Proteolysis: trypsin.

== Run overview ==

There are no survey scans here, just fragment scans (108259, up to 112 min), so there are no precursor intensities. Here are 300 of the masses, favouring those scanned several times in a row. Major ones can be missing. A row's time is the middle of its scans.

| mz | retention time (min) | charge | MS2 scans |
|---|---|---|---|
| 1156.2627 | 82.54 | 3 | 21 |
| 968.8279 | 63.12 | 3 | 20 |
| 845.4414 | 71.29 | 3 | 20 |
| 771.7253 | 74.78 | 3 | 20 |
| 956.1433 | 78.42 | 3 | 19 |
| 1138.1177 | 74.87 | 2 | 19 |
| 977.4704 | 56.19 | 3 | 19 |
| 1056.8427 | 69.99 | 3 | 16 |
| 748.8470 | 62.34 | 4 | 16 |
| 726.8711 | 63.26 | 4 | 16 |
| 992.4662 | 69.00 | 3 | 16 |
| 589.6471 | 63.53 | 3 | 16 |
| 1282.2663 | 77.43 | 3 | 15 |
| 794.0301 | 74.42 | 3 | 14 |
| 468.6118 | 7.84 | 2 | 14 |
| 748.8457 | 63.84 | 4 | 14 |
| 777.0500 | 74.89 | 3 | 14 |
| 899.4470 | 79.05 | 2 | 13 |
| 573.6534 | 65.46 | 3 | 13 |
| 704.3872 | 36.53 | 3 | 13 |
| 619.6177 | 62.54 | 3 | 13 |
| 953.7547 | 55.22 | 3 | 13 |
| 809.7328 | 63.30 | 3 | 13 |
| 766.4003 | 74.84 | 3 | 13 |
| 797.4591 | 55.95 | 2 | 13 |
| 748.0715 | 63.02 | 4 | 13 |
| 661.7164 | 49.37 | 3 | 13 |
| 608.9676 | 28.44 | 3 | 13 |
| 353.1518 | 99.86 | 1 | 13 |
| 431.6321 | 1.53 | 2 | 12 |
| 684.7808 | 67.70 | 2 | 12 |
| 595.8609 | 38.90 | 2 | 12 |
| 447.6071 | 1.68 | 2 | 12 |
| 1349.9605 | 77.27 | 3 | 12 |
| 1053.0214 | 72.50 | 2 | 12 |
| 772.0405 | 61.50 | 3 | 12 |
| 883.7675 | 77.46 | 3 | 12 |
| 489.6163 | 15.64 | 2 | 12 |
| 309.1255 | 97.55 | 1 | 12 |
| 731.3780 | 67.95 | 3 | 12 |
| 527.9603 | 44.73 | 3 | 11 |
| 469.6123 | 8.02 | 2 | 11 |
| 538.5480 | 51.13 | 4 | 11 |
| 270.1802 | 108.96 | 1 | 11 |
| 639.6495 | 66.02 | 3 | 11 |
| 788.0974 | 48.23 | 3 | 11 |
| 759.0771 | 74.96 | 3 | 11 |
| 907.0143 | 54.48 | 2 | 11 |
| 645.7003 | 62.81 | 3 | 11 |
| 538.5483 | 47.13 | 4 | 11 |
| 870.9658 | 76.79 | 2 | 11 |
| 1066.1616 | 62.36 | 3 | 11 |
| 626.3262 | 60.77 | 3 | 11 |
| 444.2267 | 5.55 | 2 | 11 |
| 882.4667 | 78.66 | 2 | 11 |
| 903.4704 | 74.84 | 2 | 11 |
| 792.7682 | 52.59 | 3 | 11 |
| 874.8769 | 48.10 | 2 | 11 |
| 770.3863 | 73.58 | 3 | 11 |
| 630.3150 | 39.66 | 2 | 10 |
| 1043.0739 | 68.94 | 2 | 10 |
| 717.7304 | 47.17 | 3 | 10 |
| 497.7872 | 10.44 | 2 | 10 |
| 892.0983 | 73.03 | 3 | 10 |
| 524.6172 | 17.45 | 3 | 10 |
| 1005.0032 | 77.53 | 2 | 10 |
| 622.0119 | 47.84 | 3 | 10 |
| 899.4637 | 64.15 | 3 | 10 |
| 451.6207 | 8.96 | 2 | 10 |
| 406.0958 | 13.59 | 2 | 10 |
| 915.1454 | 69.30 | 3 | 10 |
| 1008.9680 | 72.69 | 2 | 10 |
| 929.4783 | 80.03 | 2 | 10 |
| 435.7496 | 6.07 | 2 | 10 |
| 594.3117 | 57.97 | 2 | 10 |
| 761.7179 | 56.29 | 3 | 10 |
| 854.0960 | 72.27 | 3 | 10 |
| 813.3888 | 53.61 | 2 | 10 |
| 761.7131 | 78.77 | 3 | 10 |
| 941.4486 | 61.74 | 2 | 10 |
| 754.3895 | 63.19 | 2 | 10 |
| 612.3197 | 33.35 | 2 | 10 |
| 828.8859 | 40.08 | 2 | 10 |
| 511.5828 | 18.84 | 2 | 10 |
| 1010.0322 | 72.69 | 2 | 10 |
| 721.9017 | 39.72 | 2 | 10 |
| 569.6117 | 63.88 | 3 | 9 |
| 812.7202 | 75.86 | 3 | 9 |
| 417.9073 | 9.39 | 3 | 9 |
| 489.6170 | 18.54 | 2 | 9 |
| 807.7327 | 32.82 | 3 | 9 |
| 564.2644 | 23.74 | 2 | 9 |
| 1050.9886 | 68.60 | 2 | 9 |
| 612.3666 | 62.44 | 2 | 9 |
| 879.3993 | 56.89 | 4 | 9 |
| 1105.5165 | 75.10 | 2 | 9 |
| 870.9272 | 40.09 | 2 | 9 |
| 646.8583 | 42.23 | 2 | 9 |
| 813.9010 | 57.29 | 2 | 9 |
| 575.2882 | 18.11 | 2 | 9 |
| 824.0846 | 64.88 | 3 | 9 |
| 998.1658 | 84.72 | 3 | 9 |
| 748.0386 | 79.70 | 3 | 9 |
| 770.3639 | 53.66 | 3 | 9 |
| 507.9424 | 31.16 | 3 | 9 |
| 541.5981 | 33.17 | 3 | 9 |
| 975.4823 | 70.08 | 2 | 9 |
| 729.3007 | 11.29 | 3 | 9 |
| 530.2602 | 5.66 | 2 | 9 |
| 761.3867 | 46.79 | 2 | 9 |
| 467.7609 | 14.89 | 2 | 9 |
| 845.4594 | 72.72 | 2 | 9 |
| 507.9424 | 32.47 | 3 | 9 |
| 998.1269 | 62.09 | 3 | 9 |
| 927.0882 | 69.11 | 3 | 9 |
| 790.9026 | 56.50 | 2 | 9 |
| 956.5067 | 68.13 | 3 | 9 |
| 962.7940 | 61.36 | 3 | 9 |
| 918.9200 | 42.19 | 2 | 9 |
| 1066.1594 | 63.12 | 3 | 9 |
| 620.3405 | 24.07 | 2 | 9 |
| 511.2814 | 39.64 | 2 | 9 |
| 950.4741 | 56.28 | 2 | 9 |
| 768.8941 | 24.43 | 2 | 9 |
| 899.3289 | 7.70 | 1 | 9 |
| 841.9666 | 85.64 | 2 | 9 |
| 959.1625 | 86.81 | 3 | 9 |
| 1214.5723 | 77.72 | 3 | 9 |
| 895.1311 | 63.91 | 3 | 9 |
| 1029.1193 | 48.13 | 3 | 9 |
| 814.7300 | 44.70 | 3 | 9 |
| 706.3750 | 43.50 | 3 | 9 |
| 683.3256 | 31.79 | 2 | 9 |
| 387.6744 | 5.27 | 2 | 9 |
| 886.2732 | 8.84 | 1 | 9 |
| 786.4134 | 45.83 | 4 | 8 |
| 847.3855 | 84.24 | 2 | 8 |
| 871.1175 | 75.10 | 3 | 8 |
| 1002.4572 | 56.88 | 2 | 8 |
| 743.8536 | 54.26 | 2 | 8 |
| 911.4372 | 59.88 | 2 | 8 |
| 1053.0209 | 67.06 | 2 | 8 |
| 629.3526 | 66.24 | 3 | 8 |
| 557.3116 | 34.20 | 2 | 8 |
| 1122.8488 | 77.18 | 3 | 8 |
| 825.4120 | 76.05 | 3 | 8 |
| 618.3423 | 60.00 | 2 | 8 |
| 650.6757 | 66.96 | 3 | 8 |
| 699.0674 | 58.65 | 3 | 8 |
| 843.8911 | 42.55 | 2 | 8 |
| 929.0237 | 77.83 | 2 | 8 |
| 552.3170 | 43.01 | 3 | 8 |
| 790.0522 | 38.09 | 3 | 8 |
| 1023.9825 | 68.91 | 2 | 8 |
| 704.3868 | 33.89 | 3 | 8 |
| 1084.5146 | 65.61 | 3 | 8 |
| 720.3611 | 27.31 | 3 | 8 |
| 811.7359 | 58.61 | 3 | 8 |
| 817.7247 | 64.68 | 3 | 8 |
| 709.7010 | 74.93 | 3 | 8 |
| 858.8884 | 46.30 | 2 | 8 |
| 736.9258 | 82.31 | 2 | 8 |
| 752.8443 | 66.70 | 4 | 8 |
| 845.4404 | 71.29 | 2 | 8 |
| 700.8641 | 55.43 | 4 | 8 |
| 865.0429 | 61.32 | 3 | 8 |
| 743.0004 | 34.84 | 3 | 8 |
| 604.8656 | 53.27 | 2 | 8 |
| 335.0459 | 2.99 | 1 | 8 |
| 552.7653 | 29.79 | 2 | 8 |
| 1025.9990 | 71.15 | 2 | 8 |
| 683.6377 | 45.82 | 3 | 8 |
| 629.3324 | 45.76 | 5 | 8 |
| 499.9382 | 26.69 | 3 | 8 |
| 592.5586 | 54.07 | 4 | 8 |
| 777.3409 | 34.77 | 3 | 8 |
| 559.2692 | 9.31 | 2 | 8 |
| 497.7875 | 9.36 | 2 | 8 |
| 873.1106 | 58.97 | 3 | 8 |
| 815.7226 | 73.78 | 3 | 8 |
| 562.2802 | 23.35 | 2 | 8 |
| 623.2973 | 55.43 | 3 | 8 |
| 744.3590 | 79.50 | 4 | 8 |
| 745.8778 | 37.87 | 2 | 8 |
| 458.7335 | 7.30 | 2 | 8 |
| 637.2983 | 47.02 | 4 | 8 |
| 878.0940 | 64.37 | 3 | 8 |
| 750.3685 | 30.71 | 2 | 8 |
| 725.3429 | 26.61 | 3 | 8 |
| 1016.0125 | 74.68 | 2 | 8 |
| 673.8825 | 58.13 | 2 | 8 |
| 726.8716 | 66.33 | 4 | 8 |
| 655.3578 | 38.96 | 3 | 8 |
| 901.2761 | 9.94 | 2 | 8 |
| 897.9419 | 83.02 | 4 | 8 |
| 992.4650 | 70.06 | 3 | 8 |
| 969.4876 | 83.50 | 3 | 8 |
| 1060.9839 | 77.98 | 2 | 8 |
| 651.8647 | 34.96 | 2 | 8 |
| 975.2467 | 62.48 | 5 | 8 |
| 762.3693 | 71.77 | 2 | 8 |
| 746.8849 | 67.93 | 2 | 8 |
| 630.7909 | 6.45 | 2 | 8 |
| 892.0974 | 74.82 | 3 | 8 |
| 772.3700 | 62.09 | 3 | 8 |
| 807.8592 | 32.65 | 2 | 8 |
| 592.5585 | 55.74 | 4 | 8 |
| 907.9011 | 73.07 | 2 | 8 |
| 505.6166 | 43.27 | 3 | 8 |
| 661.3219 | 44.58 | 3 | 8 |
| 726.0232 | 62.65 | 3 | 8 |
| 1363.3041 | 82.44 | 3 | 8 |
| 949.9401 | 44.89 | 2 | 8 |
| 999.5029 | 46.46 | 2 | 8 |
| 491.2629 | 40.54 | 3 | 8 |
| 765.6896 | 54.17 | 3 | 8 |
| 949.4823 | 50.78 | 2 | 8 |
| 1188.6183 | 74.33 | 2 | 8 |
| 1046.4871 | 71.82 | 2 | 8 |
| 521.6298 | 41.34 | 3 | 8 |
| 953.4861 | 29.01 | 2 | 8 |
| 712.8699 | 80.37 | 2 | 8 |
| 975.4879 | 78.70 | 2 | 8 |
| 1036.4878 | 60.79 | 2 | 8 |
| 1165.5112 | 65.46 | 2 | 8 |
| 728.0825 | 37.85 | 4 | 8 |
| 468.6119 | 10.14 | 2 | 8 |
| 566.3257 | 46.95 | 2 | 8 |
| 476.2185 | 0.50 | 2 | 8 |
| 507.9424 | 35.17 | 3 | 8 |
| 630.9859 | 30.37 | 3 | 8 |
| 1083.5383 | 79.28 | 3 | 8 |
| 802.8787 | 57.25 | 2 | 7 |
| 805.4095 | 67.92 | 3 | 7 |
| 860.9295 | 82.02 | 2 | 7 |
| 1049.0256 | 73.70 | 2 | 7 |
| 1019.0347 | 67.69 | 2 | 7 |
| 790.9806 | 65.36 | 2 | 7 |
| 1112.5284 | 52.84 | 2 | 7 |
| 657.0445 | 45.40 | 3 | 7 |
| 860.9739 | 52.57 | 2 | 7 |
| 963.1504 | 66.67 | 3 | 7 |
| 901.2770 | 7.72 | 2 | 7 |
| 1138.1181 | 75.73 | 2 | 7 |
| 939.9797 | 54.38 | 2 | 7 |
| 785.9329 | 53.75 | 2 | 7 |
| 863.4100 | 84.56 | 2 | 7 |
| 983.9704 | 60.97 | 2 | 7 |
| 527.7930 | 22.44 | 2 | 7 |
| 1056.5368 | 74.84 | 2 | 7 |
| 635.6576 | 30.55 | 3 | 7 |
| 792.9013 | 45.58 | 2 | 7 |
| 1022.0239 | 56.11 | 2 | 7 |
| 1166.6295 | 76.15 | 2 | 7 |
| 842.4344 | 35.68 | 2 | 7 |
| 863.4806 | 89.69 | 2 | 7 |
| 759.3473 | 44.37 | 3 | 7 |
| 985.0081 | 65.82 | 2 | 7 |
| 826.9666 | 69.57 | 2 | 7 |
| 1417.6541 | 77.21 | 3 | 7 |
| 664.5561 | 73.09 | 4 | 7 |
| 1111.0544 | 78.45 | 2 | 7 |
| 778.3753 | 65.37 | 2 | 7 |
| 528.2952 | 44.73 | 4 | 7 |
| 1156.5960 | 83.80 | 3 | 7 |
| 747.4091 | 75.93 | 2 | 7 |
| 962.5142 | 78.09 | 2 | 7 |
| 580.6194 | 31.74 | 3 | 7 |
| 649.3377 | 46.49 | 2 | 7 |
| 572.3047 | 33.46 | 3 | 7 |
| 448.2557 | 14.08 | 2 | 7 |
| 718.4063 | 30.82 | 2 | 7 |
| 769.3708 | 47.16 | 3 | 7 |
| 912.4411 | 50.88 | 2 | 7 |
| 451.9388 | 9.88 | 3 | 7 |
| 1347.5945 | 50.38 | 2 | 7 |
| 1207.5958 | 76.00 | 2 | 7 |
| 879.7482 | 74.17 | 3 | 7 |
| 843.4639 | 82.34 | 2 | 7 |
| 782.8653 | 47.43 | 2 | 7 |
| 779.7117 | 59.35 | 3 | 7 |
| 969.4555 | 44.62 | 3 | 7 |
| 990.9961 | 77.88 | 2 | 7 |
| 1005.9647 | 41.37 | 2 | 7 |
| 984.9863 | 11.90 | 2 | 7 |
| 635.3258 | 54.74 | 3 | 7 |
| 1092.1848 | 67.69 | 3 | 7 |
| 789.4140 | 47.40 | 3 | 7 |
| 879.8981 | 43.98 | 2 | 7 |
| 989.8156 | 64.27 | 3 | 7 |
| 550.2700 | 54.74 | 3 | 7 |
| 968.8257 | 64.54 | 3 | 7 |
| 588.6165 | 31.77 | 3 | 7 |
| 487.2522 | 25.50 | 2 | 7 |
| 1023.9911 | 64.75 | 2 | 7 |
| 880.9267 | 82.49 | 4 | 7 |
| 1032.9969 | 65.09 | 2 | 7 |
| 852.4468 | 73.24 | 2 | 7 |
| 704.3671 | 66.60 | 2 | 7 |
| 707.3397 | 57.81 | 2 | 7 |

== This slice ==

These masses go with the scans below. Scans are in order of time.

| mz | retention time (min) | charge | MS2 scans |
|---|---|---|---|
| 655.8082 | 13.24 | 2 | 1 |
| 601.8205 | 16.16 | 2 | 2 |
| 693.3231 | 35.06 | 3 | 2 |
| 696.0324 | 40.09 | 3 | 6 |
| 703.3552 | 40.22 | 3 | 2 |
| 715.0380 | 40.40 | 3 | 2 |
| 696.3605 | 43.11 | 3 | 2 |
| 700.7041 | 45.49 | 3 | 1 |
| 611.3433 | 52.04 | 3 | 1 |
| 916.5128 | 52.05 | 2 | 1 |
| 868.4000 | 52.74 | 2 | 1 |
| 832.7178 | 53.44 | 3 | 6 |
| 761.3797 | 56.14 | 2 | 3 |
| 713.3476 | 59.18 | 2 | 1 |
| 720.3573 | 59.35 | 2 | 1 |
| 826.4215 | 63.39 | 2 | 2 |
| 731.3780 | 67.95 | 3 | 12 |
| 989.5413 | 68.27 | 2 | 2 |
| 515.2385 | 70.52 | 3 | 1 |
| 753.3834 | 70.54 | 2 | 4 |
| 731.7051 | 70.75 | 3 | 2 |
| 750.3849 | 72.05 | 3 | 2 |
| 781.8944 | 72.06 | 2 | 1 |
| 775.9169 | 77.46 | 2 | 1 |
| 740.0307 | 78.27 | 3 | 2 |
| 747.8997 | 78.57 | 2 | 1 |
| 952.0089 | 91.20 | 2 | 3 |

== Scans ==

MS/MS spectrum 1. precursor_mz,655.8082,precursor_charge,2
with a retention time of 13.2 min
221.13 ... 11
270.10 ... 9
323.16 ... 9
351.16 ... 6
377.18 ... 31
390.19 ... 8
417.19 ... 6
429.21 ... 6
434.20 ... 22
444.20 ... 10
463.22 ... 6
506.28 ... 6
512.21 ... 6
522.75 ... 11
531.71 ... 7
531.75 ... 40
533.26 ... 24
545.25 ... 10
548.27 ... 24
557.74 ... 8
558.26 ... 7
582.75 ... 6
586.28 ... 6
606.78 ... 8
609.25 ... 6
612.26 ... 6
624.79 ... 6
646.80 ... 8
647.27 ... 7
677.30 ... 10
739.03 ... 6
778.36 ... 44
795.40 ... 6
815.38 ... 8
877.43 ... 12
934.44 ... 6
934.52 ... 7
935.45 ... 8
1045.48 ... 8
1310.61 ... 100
Call: TFQGVTEDAKNT (0.90)
What each peak is: 548.27 -> y5, 778.36 -> y7, 877.43 -> y8, 934.44 -> y9, 531.75 -> y10(2+), 377.18 -> b3, 434.20 -> b4, 533.26 -> b5, 1045.48 -> y10-NH3, 522.75 -> y10-H2O(2+), 221.13 -> a2, 646.80 -> precursor-H2O(2+), 1310.61 -> precursor, 429.21 -> int(DAKN)

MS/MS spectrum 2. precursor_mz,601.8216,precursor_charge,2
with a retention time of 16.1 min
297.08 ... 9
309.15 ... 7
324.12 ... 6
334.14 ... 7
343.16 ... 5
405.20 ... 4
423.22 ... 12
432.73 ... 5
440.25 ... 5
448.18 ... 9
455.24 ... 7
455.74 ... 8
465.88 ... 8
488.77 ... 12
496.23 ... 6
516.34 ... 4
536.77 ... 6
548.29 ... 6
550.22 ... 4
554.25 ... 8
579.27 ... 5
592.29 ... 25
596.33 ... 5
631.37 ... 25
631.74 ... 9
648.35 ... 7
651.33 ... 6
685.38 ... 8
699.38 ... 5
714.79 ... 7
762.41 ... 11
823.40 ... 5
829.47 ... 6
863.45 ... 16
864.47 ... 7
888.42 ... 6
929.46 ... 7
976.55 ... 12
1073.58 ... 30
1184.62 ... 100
Call: EPLTMDQIKK (0.90)
What each peak is: 516.34 -> y4, 631.37 -> y5, 762.41 -> y6, 863.45 -> y7, 976.55 -> y8, 488.77 -> y8(2+), 1073.58 -> y9, 423.22 -> b4-H2O, 554.25 -> b5-H2O

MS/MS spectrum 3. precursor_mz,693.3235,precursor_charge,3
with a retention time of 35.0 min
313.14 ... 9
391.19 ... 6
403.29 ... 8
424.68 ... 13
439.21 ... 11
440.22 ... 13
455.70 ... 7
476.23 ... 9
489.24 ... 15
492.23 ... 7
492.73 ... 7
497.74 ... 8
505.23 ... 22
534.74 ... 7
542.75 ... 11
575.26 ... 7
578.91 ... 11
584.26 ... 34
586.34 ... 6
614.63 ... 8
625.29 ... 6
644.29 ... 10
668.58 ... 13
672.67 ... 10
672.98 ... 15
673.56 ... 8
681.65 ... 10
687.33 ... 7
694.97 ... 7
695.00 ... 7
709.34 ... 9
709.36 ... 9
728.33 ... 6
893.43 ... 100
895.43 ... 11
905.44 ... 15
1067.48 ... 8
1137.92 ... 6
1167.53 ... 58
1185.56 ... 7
Call: SAFKDYVDGTTPSGAAAYEK (0.75)
What each peak is: 439.21 -> y3, 709.36 -> y7, 893.43 -> y9, 497.74 -> y10(2+), 492.23 -> b9(2+), 542.75 -> b10(2+), 1185.56 -> b11, 489.24 -> y10-NH3(2+), 625.29 -> y13-H2O(2+), 1067.48 -> b10-NH3, 1167.53 -> b11-H2O, 584.26 -> b11-H2O(2+), 687.33 -> precursor-H2O(3+), 492.73 -> b9(2+) isotope

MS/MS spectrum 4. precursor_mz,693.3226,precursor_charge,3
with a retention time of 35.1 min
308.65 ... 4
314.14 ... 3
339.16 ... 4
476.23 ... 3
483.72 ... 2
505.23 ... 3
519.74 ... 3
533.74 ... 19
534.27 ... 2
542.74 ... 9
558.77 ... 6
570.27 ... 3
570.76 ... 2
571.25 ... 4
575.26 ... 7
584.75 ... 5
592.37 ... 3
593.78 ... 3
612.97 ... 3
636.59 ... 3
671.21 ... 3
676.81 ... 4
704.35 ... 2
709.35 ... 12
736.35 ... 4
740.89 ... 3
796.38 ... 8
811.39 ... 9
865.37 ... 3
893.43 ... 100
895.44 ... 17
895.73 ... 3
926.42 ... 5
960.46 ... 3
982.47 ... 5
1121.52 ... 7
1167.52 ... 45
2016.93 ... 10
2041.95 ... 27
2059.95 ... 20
Call: SAFKDYVDGTTPSGAAAYEK (0.90)
What each peak is: 709.35 -> y7, 796.38 -> y8, 893.43 -> y9, 960.46 -> y18(2+), 811.39 -> b7, 926.42 -> b8, 542.74 -> b10(2+), 483.72 -> b9-NH3(2+), 533.74 -> b10-H2O(2+), 1167.52 -> b11-H2O, 676.81 -> b13-NH3(2+)

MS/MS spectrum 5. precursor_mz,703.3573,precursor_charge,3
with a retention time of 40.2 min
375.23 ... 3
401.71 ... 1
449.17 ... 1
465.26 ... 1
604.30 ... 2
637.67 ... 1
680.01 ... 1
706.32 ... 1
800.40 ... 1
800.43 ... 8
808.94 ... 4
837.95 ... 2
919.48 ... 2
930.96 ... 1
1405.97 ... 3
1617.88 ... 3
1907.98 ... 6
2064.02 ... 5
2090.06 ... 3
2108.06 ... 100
Call: no reliable match

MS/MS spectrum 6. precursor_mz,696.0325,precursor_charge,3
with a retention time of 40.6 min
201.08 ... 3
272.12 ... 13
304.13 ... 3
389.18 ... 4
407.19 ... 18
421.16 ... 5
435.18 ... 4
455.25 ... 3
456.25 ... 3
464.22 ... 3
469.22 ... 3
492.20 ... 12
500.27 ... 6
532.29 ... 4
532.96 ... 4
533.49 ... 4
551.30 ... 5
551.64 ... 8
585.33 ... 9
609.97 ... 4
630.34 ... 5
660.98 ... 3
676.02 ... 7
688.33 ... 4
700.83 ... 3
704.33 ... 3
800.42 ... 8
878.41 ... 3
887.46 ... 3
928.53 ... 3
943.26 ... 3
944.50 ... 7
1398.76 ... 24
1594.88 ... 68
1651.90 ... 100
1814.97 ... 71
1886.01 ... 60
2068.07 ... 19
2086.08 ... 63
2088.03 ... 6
Call: AEAYGPVTQGIAKPVNDLSR (0.90)
What each peak is: 800.42 -> y7, 928.53 -> y8, 500.27 -> y9(2+), 585.33 -> y11(2+), 1398.76 -> y13, 1594.88 -> y15, 1651.90 -> y16, 1814.97 -> y17, 1886.01 -> y18, 272.12 -> b3, 435.18 -> b4, 492.20 -> b5, 688.33 -> b7, 456.25 -> y8-NH3(2+), 2086.08 -> precursor, 389.18 -> int(AYGP)

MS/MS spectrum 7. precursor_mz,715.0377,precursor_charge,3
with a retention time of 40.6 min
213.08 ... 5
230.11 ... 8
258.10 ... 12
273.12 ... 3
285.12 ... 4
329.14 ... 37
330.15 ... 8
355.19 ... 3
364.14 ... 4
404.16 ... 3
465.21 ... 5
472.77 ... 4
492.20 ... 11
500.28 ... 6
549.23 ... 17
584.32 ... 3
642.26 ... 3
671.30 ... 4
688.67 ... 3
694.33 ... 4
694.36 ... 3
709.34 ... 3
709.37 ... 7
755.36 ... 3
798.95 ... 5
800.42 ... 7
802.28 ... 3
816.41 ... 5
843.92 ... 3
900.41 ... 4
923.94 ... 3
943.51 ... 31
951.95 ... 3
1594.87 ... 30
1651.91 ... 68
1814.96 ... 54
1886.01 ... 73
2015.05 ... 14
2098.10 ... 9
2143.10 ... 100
Call: (+57.02)-AEAYGPVTQGIAKPVNDLSR (0.40)
What each peak is: 800.42 -> y7, 500.28 -> y9(2+), 1594.87 -> y15, 1651.91 -> y16, 1814.96 -> y17, 1886.01 -> y18, 943.51 -> y18(2+), 2015.05 -> y19, 329.14 -> b3, 492.20 -> b4, 549.23 -> b5, 230.11 -> a2, 709.37 -> precursor-NH3(3+), 2143.10 -> precursor, 355.19 -> int(GPVT)

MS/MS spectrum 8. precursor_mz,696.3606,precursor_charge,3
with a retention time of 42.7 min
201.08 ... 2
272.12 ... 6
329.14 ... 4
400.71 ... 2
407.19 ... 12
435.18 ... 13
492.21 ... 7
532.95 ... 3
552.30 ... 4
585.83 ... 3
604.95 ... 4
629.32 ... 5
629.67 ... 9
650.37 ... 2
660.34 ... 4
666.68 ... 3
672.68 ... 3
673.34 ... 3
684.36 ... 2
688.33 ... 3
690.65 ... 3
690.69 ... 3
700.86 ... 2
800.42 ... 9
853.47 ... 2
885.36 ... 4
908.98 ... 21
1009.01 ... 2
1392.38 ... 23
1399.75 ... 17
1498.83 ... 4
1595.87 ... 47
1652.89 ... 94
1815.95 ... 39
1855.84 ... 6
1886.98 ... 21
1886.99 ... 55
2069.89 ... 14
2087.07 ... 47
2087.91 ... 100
Relative to scan 6, the neutral mass is about 0.98 Da heavier. Recurring here: that scan's b3, b4, b5, b7 and y7. Shifted by that mass: scan 6's y13 to 1399.75, y15 to 1595.87, y16 to 1652.89, y17 to 1815.95, y18 to 1886.99.
Call: AEAYGPVTQ(+0.98)GIAKPVNDLSR (0.70)
What each peak is: 800.42 -> y7, 1399.75 -> y13, 1498.83 -> y14, 1595.87 -> y15, 1652.89 -> y16, 1815.95 -> y17, 1886.99 -> y18, 629.67 -> y18(3+), 672.68 -> y19(3+), 272.12 -> b3, 435.18 -> b4, 492.21 -> b5, 688.33 -> b7, 690.69 -> precursor-NH3(3+), 2087.07 -> precursor

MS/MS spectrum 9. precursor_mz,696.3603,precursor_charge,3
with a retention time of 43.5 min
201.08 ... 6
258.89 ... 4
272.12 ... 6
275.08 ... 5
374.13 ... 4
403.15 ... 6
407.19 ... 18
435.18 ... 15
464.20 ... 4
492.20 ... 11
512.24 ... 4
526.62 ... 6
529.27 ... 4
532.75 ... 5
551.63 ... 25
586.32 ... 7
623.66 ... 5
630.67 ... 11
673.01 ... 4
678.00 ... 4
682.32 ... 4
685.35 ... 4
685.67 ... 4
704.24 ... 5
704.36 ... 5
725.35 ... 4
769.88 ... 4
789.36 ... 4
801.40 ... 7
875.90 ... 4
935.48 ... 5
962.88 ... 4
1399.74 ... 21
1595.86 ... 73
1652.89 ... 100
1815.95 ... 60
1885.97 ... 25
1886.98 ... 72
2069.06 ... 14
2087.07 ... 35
Relative to scan 6, the neutral mass is about 0.98 Da heavier. Recurring here: scan 6's b3, b4 and b5. Moved by the same mass: that scan's y7 to 801.40, y13 to 1399.74, y15 to 1595.86, y16 to 1652.89, y17 to 1815.95.
Call: AEAYGPVTQGIAKPVN(+0.98)DLSR (0.65)
What each peak is: 704.36 -> y6, 801.40 -> y7, 1399.74 -> y13, 1595.86 -> y15, 1652.89 -> y16, 1815.95 -> y17, 1886.98 -> y18, 272.12 -> b3, 435.18 -> b4, 492.20 -> b5, 789.36 -> b8, 935.48 -> y18-NH3(2+), 2087.07 -> precursor

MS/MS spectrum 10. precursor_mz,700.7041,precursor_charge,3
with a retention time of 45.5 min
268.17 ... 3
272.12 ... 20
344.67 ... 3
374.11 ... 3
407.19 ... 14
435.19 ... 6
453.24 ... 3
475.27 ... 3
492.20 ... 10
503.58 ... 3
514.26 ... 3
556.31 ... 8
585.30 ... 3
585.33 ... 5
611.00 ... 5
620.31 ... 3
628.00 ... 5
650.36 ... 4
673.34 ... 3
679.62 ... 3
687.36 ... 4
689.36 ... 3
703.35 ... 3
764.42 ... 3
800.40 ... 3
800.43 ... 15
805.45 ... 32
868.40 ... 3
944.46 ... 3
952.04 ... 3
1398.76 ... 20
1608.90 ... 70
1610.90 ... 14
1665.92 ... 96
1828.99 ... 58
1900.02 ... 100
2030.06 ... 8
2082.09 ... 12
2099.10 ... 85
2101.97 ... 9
Call: unassigned

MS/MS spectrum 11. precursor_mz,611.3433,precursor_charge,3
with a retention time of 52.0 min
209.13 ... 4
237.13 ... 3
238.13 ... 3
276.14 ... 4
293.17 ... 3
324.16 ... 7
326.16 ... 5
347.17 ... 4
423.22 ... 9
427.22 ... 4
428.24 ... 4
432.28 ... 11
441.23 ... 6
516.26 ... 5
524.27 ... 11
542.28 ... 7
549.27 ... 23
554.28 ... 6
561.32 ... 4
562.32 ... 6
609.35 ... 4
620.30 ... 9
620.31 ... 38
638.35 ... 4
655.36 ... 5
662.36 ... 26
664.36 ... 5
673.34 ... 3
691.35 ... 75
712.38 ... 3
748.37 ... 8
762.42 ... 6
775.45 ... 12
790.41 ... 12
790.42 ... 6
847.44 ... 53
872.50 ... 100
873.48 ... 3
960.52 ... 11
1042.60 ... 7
Call: HVSPAGAAVGLPLTETLAK (0.99)
What each peak is: 432.28 -> y4, 561.32 -> y5, 662.36 -> y6, 775.45 -> y7, 872.50 -> y8, 1042.60 -> y10, 324.16 -> b3, 549.27 -> b6, 620.31 -> b7, 691.35 -> b8, 790.42 -> b9, 847.44 -> b10, 960.52 -> b11, 428.24 -> y8-NH3(2+), 673.34 -> b8-H2O, 762.42 -> a9, 441.23 -> int(PLTE), 542.28 -> int(PLTET), 655.36 -> int(PLTETL)

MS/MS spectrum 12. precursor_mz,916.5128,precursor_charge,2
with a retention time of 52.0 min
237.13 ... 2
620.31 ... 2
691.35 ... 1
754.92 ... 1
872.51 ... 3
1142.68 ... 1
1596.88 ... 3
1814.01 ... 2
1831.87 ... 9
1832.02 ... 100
The same neutral mass as scan 11, in a different charge state and at about the same time. Shared peaks include that scan's b7, b8 and y8.
Call: HVSPAGAAVGLPLTETLAK (0.60)
What each peak is: 872.51 -> y8, 620.31 -> b7, 691.35 -> b8, 1596.88 -> b17-H2O, 1832.02 -> precursor

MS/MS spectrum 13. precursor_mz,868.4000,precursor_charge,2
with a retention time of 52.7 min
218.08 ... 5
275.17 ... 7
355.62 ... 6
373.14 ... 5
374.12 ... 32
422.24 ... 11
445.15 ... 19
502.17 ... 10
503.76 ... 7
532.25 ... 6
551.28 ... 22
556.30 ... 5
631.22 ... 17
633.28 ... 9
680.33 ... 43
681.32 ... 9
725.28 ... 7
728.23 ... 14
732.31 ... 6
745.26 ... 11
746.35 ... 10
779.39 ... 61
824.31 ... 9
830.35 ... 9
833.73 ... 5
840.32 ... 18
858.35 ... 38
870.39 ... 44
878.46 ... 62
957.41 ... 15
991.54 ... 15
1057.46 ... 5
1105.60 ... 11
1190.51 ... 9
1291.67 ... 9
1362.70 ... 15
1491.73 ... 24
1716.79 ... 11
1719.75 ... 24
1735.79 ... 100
Call: DEEAGENIVVEEFQK (0.99)
What each peak is: 422.24 -> y3, 551.28 -> y4, 680.33 -> y5, 779.39 -> y6, 878.46 -> y7, 991.54 -> y8, 1105.60 -> y9, 1291.67 -> y11, 1362.70 -> y12, 1491.73 -> y13, 374.12 -> b3, 445.15 -> b4, 502.17 -> b5, 631.22 -> b6, 745.26 -> b7, 858.35 -> b8, 957.41 -> b9, 728.23 -> b7-NH3, 840.32 -> b8-H2O, 830.35 -> a8, 1735.79 -> precursor

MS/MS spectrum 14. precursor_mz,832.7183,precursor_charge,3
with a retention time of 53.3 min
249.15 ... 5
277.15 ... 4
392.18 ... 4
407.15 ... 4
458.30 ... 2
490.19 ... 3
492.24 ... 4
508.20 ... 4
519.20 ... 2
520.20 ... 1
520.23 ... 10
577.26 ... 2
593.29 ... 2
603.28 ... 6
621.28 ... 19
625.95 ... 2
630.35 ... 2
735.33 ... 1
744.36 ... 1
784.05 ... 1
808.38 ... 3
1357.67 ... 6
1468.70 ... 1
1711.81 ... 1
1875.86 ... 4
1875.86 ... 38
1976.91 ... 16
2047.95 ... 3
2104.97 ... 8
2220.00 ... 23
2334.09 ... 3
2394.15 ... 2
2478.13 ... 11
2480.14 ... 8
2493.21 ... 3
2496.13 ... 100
Call: YIDGATPYEEPC(+57.02)YGHLGDAVIR (0.90)
What each peak is: 458.30 -> y4, 630.35 -> y6, 1357.67 -> y12, 808.38 -> y14(2+), 1875.86 -> y16, 1976.91 -> y17, 2047.95 -> y18, 2104.97 -> y19, 2220.00 -> y20, 277.15 -> b2, 392.18 -> b3, 520.23 -> b5, 621.28 -> b6, 1468.70 -> y13-H2O, 735.33 -> y13-NH3(2+), 603.28 -> b6-H2O, 492.24 -> a5, 2496.13 -> precursor, 519.20 -> int(PYEE)

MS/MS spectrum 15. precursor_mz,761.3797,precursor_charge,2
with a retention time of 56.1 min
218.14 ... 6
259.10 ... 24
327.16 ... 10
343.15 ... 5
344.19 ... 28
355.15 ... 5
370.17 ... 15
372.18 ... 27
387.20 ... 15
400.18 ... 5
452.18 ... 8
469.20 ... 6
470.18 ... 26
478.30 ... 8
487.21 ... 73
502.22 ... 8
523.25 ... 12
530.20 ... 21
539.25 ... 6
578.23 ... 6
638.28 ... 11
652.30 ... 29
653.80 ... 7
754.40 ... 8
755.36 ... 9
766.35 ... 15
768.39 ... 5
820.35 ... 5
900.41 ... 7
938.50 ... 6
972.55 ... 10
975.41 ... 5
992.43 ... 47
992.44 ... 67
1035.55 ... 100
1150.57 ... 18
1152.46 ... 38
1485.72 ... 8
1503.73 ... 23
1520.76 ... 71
Call: SGNIDPAIM(+15.99)EFIAK (0.90)
What each peak is: 478.30 -> y4, 938.50 -> y8, 1035.55 -> y9, 1150.57 -> y10, 259.10 -> b3, 372.18 -> b4, 487.21 -> b5, 768.39 -> b8, 469.20 -> b5-H2O, 470.18 -> b5-NH3, 638.28 -> b7-NH3, 400.18 -> int(GNID)

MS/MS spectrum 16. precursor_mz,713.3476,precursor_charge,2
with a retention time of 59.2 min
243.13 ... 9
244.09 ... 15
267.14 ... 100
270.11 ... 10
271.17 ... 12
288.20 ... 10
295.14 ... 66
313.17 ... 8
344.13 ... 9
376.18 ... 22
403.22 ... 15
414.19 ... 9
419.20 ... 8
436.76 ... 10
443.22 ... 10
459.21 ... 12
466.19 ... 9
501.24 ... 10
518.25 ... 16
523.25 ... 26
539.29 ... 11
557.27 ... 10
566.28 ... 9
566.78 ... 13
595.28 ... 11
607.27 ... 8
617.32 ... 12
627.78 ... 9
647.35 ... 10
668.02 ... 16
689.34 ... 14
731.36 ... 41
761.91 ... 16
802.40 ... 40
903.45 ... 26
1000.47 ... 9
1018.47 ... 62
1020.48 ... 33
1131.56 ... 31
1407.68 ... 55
Call: FFIDTANVDDIR (0.99)
What each peak is: 288.20 -> y2, 403.22 -> y3, 518.25 -> y4, 617.32 -> y5, 731.36 -> y6, 802.40 -> y7, 903.45 -> y8, 1018.47 -> y9, 1131.56 -> y10, 566.28 -> y10(2+), 295.14 -> b2, 523.25 -> b4, 271.17 -> y2-NH3, 443.22 -> y8-H2O(2+), 1000.47 -> y9-H2O, 557.27 -> y10-H2O(2+), 267.14 -> a2, 376.18 -> int(FID)

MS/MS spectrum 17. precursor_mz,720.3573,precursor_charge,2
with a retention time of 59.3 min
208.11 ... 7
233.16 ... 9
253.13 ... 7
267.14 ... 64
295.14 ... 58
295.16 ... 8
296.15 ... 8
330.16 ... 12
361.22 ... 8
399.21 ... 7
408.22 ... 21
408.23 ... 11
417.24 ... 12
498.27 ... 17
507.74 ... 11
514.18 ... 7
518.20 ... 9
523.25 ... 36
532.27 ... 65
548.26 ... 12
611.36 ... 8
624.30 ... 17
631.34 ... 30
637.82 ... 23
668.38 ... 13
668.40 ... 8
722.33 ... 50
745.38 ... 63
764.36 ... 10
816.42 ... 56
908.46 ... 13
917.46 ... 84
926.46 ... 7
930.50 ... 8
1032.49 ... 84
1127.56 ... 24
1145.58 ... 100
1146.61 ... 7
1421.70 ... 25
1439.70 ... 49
Call: no reliable match

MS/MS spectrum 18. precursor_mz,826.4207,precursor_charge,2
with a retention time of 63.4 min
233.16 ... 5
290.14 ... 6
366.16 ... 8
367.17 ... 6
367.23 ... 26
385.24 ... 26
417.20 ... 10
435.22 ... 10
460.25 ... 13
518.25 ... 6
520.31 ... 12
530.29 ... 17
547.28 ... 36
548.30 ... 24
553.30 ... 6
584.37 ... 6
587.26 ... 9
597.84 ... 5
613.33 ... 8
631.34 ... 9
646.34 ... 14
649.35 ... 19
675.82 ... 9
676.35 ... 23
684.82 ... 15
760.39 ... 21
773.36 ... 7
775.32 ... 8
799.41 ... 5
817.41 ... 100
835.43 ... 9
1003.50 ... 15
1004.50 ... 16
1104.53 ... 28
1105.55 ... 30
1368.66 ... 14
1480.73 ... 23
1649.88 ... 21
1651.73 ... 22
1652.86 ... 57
Call: GLITYTWGNVSGIDR (0.99)
What each peak is: 290.14 -> y2, 460.25 -> y4, 547.28 -> y5, 646.34 -> y6, 760.39 -> y7, 817.41 -> y8, 1003.50 -> y9, 1104.53 -> y10, 1368.66 -> y12, 684.82 -> y12(2+), 385.24 -> b4, 548.30 -> b5, 649.35 -> b6, 835.43 -> b7, 1105.55 -> b10, 799.41 -> y8-H2O, 675.82 -> y12-H2O(2+), 367.23 -> b4-H2O, 530.29 -> b5-H2O, 631.34 -> b6-H2O, 520.31 -> a5, 1004.50 -> y9 isotope

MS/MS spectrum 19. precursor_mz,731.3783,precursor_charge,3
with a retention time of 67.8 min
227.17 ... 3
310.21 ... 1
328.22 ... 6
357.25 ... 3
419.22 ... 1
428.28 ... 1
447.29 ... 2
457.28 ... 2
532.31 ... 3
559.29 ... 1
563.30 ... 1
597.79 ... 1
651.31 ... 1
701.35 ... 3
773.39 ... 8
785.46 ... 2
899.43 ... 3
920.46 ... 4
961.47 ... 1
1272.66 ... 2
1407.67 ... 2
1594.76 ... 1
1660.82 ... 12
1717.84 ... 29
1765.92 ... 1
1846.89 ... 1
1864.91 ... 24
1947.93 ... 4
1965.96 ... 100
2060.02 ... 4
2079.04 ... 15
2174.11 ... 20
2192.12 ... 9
Call: IITFGPRPQDFFAC(+57.02)NAPIK (0.99)
What each peak is: 357.25 -> y3, 428.28 -> y4, 773.39 -> y7, 920.46 -> y8, 1407.67 -> y12, 1660.82 -> y14, 1717.84 -> y15, 1864.91 -> y16, 1965.96 -> y17, 2079.04 -> y18, 227.17 -> b2, 328.22 -> b3, 532.31 -> b5, 785.46 -> b7, 563.30 -> b10(2+), 1272.66 -> b11, 1846.89 -> y16-H2O, 1947.93 -> y17-H2O, 310.21 -> b3-H2O, 457.28 -> b4-H2O, 2192.12 -> precursor, 419.22 -> int(ITFG)

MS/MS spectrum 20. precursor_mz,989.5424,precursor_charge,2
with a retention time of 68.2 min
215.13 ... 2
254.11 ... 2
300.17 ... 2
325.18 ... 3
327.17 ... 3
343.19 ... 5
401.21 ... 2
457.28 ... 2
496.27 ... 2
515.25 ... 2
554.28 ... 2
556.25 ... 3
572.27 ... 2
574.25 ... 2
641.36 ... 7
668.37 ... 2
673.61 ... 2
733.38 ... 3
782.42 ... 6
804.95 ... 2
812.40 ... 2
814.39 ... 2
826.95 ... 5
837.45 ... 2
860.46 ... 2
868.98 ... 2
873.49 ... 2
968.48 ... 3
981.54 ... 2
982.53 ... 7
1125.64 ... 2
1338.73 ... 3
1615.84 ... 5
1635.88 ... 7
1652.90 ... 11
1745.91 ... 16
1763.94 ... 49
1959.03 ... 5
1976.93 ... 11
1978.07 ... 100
Call: LWTNGPIADKLQQGLQPV (0.99)
What each peak is: 343.19 -> y3, 641.36 -> y6, 1125.64 -> y10, 300.17 -> b2, 401.21 -> b3, 515.25 -> b4, 572.27 -> b5, 782.42 -> b7, 968.48 -> b9, 733.38 -> b13(2+), 1635.88 -> b15, 1763.94 -> b16, 325.18 -> y3-H2O, 496.27 -> y5-NH3, 554.28 -> b5-H2O, 1745.91 -> b16-H2O, 1978.07 -> precursor

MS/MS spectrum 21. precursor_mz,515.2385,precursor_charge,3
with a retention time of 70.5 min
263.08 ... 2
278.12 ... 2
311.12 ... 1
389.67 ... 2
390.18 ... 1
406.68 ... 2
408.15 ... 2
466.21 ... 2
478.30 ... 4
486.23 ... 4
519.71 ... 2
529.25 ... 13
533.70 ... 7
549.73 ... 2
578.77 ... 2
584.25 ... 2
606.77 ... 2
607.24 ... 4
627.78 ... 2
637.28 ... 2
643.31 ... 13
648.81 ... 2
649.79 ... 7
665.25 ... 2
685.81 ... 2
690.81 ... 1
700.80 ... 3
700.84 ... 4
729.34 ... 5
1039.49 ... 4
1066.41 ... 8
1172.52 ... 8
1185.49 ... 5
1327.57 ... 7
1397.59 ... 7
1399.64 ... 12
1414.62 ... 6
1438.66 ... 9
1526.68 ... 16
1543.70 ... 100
Call: SGNIDPAIMEFIAK with a calcium ion in place of two protons (+37.947 Da); the site is not settled (0.40)
What each peak is: 478.30 -> y4, 1172.52 -> y10, 643.31 -> y11(2+), 1399.64 -> y12, 486.23 -> y13(3+), 1066.41 -> b10, 1397.59 -> b13, 1438.66 -> y13-H2O, 1543.70 -> precursor, 408.15 -> int(MEF)

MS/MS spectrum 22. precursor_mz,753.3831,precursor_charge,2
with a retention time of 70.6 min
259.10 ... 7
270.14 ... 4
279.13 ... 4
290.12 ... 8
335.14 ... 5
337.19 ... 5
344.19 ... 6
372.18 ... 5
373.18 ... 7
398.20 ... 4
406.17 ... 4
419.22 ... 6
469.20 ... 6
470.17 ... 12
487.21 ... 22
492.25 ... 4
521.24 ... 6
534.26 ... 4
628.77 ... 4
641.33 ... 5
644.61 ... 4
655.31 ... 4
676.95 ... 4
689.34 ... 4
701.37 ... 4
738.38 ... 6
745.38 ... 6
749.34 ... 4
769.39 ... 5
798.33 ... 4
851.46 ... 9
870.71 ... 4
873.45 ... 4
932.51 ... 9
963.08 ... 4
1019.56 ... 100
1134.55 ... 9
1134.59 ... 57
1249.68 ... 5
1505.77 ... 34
Against scan 15, this peptide measures about 15.99 Da lighter. Recurring here: that scan's b3, b4 and b5. Shifted by that mass: scan 15's y9 to 1019.56, y10 to 1134.59.
Call: SGNIDPAIMEFIAK (0.90)
What each peak is: 738.38 -> y6, 851.46 -> y7, 1019.56 -> y9, 1134.59 -> y10, 259.10 -> b3, 372.18 -> b4, 487.21 -> b5, 655.31 -> b7, 701.37 -> y13-NH3(2+), 469.20 -> b5-H2O, 344.19 -> a4

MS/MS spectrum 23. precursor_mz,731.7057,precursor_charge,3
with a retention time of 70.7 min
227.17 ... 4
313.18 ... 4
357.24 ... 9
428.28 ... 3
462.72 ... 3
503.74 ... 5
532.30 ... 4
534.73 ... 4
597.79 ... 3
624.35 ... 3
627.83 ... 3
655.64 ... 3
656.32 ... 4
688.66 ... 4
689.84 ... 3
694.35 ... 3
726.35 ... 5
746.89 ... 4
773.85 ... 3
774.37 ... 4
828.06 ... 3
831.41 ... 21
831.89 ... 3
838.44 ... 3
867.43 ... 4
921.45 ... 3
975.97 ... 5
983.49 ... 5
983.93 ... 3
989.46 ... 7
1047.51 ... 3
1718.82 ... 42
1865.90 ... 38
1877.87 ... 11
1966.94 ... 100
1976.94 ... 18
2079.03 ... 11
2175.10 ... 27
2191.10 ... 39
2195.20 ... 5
Call: IITFGPRPQDFFAC(+57.02)N(+0.98)APIK (0.50)
What each peak is: 357.24 -> y3, 428.28 -> y4, 774.37 -> y7, 921.45 -> y8, 656.32 -> y11(2+), 831.41 -> y14(2+), 1718.82 -> y15, 1865.90 -> y16, 1966.94 -> y17, 532.30 -> b5, 627.83 -> b11-H2O(2+)

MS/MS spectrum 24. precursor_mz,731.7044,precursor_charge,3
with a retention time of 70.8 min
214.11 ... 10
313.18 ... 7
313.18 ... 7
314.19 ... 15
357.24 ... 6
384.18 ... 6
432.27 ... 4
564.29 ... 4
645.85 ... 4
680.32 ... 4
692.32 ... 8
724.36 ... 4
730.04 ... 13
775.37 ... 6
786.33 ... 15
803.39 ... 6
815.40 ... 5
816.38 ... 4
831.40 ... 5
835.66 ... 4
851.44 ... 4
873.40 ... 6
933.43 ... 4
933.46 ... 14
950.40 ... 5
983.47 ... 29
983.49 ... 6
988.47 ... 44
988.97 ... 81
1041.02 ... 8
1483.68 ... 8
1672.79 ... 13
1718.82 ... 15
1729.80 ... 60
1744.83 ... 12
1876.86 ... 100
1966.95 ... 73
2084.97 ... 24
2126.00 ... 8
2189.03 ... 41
Call: unknown

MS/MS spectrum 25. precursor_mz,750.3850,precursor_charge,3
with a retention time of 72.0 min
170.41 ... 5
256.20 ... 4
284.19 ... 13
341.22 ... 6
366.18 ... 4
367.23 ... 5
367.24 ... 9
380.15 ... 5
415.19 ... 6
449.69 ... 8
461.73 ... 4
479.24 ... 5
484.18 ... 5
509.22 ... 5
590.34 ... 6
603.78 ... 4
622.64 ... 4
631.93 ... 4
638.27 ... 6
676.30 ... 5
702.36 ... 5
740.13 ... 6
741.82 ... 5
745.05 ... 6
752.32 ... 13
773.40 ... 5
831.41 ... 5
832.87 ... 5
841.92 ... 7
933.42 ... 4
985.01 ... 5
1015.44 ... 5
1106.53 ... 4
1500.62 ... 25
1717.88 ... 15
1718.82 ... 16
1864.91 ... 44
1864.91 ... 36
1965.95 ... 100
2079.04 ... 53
Call: (+57.02)-IITFGPRPQDFFAC(+57.02)NAPIK (0.35)
What each peak is: 702.36 -> y6, 773.40 -> y7, 1717.88 -> y15, 1864.91 -> y16, 1965.95 -> y17, 2079.04 -> y18, 284.19 -> b2, 367.24 -> b3-H2O, 256.20 -> a2

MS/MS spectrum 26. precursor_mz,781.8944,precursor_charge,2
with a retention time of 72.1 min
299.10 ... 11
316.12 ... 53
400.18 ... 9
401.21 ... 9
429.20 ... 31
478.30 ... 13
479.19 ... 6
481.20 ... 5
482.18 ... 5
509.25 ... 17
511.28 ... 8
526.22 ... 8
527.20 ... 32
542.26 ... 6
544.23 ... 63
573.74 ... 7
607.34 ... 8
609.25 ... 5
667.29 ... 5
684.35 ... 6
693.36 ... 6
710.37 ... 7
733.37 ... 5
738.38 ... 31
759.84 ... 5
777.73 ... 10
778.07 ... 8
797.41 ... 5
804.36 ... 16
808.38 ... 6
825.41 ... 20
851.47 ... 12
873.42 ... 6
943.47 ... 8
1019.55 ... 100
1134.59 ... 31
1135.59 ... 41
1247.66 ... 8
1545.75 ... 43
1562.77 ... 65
Against scan 22, the neutral mass is about 57.02 Da heavier. Shared peaks include scan 22's y6, y7, y9 and y10. Moved by the same mass: scan 22's b3 to 316.12, b4 to 429.20, b5 to 544.23.
Call: (+57.02)-SGNIDPAIMEFIAK (0.65)
What each peak is: 478.30 -> y4, 607.34 -> y5, 738.38 -> y6, 851.47 -> y7, 1019.55 -> y9, 1134.59 -> y10, 1247.66 -> y11, 316.12 -> b3, 429.20 -> b4, 544.23 -> b5, 825.41 -> b8, 299.10 -> b3-NH3, 526.22 -> b5-H2O, 527.20 -> b5-NH3, 808.38 -> b8-NH3, 401.21 -> a4, 797.41 -> a8, 1562.77 -> precursor, 400.18 -> int(GNID), 542.26 -> int(PAIME), 1135.59 -> y10 isotope

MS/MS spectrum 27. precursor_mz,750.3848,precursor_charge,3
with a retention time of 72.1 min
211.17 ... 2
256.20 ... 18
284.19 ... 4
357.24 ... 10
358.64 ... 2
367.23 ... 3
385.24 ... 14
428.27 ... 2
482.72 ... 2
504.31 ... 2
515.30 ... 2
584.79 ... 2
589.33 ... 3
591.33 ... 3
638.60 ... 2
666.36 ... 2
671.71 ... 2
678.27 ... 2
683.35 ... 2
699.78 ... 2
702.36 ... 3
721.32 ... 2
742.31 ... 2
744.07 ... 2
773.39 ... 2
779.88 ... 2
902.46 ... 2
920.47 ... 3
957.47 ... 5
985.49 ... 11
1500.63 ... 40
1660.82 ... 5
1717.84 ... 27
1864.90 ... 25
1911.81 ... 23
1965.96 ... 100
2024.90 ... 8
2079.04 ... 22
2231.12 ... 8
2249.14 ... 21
Call: no confident match

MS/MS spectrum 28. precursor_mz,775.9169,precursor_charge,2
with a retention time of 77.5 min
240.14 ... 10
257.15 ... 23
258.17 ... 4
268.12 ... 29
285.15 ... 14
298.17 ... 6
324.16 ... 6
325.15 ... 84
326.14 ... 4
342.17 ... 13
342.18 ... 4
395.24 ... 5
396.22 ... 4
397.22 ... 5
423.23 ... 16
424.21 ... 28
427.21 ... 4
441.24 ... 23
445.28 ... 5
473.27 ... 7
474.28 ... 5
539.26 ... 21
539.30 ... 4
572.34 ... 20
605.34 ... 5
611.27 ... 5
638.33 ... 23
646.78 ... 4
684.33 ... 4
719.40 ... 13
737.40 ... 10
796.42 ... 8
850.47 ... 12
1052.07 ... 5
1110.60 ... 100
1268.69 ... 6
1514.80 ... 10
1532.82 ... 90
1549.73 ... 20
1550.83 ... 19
Call: (+57.02)-QVGVPYIVVFMNK (0.40)
What each peak is: 539.26 -> y4, 638.33 -> y5, 737.40 -> y6, 850.47 -> y7, 1110.60 -> y9, 605.34 -> y10(2+), 285.15 -> b2, 342.18 -> b3, 441.24 -> b4, 268.12 -> b2-NH3, 324.16 -> b3-H2O, 325.15 -> b3-NH3, 423.23 -> b4-H2O, 424.21 -> b4-NH3, 684.33 -> b6-NH3, 796.42 -> b7-H2O, 257.15 -> a2, 1550.83 -> precursor

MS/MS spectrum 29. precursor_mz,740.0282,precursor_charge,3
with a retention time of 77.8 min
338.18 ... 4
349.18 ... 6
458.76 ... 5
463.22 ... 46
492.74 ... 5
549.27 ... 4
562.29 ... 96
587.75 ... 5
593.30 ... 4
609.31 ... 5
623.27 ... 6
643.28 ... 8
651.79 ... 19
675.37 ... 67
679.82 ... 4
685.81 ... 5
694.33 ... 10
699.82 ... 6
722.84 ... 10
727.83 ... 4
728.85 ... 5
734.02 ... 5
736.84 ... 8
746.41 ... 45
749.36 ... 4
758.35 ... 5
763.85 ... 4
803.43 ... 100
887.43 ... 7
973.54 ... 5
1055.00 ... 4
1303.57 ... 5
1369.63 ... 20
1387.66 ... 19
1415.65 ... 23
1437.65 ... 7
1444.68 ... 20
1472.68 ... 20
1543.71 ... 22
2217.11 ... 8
Call: GADLVHFFNEDGLGAIVNSSR (0.99)
What each peak is: 349.18 -> y3, 463.22 -> y4, 562.29 -> y5, 675.37 -> y6, 746.41 -> y7, 803.43 -> y8, 458.76 -> y9(2+), 973.54 -> y10, 609.31 -> y12(2+), 593.30 -> b6, 887.43 -> b8, 623.27 -> b11(2+), 651.79 -> b12(2+), 1415.65 -> b13, 1472.68 -> b14, 736.84 -> b14(2+), 1543.71 -> b15, 492.74 -> b9-NH3(2+), 643.28 -> b12-NH3(2+), 699.82 -> b13-NH3(2+), 727.83 -> b14-H2O(2+), 763.85 -> b15-NH3(2+), 1387.66 -> a13, 1444.68 -> a14, 734.02 -> precursor-H2O(3+)

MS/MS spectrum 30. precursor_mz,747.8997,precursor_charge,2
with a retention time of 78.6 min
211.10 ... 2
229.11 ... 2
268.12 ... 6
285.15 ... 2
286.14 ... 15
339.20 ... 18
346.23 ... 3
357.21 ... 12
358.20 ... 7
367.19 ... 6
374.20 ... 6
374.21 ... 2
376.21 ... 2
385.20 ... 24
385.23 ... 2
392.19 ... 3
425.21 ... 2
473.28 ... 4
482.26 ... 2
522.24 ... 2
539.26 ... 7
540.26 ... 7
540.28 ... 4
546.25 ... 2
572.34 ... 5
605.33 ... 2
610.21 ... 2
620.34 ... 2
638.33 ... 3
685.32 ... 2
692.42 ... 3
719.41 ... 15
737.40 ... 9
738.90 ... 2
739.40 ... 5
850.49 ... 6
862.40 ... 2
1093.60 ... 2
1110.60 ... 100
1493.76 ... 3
Call: Q(+0.98)VGVPYIVVFMNK (0.99)
What each peak is: 392.19 -> y3, 539.26 -> y4, 638.33 -> y5, 737.40 -> y6, 850.49 -> y7, 1110.60 -> y9, 605.33 -> y10(2+), 229.11 -> b2, 286.14 -> b3, 385.20 -> b4, 482.26 -> b5, 522.24 -> y4-NH3, 211.10 -> b2-H2O, 268.12 -> b3-H2O, 367.19 -> b4-H2O, 357.21 -> a4, 738.90 -> precursor-H2O(2+), 739.40 -> precursor-NH3(2+), 572.34 -> int(PYIVV), 719.41 -> int(PYIVVF)

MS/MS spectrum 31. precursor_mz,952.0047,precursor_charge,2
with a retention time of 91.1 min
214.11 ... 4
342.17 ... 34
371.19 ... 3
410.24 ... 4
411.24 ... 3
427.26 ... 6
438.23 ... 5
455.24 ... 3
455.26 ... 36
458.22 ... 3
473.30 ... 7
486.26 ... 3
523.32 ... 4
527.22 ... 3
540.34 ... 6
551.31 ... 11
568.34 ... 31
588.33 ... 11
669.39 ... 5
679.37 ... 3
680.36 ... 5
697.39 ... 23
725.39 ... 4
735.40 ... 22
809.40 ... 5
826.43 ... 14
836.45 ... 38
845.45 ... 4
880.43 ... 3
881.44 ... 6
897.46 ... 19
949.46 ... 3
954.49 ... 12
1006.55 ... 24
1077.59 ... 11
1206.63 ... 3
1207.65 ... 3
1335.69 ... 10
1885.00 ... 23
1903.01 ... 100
Call: NVGAILEEAGLTFDNVIK (0.99)
What each peak is: 473.30 -> y4, 588.33 -> y5, 735.40 -> y6, 836.45 -> y7, 1006.55 -> y9, 1077.59 -> y10, 1206.63 -> y11, 1335.69 -> y12, 845.45 -> y16(2+), 342.17 -> b4, 455.26 -> b5, 568.34 -> b6, 697.39 -> b7, 826.43 -> b8, 897.46 -> b9, 954.49 -> b10, 438.23 -> b5-NH3, 551.31 -> b6-NH3, 679.37 -> b7-H2O, 680.36 -> b7-NH3, 809.40 -> b8-NH3, 880.43 -> b9-NH3, 427.26 -> a5, 540.34 -> a6, 669.39 -> a7, 1903.01 -> precursor, 371.19 -> int(EAGL)

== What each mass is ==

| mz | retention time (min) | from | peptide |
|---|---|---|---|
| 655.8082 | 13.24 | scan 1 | TFQGVTEDAKNT |
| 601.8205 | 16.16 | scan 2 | EPLTMDQIKK |
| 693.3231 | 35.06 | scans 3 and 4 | SAFKDYVDGTTPSGAAAYEK |
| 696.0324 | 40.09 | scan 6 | AEAYGPVTQGIAKPVNDLSR |
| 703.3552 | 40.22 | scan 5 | unassigned |
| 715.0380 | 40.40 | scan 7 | (+57.02)-AEAYGPVTQGIAKPVNDLSR (only a guess) |
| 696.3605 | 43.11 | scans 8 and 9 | AEAYGPVTQ(+0.98)GIAKPVNDLSR (uncertain) |
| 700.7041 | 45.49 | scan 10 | unassigned |
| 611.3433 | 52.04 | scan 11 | HVSPAGAAVGLPLTETLAK |
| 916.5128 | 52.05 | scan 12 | HVSPAGAAVGLPLTETLAK (uncertain) |
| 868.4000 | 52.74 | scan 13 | DEEAGENIVVEEFQK |
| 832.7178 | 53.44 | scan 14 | YIDGATPYEEPC(+57.02)YGHLGDAVIR |
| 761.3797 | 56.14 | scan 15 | SGNIDPAIM(+15.99)EFIAK |
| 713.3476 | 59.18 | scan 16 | FFIDTANVDDIR |
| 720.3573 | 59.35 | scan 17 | unassigned |
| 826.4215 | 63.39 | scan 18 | GLITYTWGNVSGIDR |
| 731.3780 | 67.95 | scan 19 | IITFGPRPQDFFAC(+57.02)NAPIK |
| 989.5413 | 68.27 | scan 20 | LWTNGPIADKLQQGLQPV |
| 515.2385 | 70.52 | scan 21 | SGNIDPAIMEFIAK with a calcium ion in place of two protons (+37.947 Da); the site is not settled (only a guess) |
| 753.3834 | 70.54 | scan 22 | SGNIDPAIMEFIAK |
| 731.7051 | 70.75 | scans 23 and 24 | IITFGPRPQDFFAC(+57.02)N(+0.98)APIK (only a guess) |
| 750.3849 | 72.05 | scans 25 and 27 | (+57.02)-IITFGPRPQDFFAC(+57.02)NAPIK (only a guess) |
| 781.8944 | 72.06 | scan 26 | (+57.02)-SGNIDPAIMEFIAK (uncertain) |
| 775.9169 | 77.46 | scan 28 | (+57.02)-QVGVPYIVVFMNK (only a guess) |
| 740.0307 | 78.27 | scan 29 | GADLVHFFNEDGLGAIVNSSR |
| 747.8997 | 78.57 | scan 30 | Q(+0.98)VGVPYIVVFMNK |
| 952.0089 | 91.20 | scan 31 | NVGAILEEAGLTFDNVIK |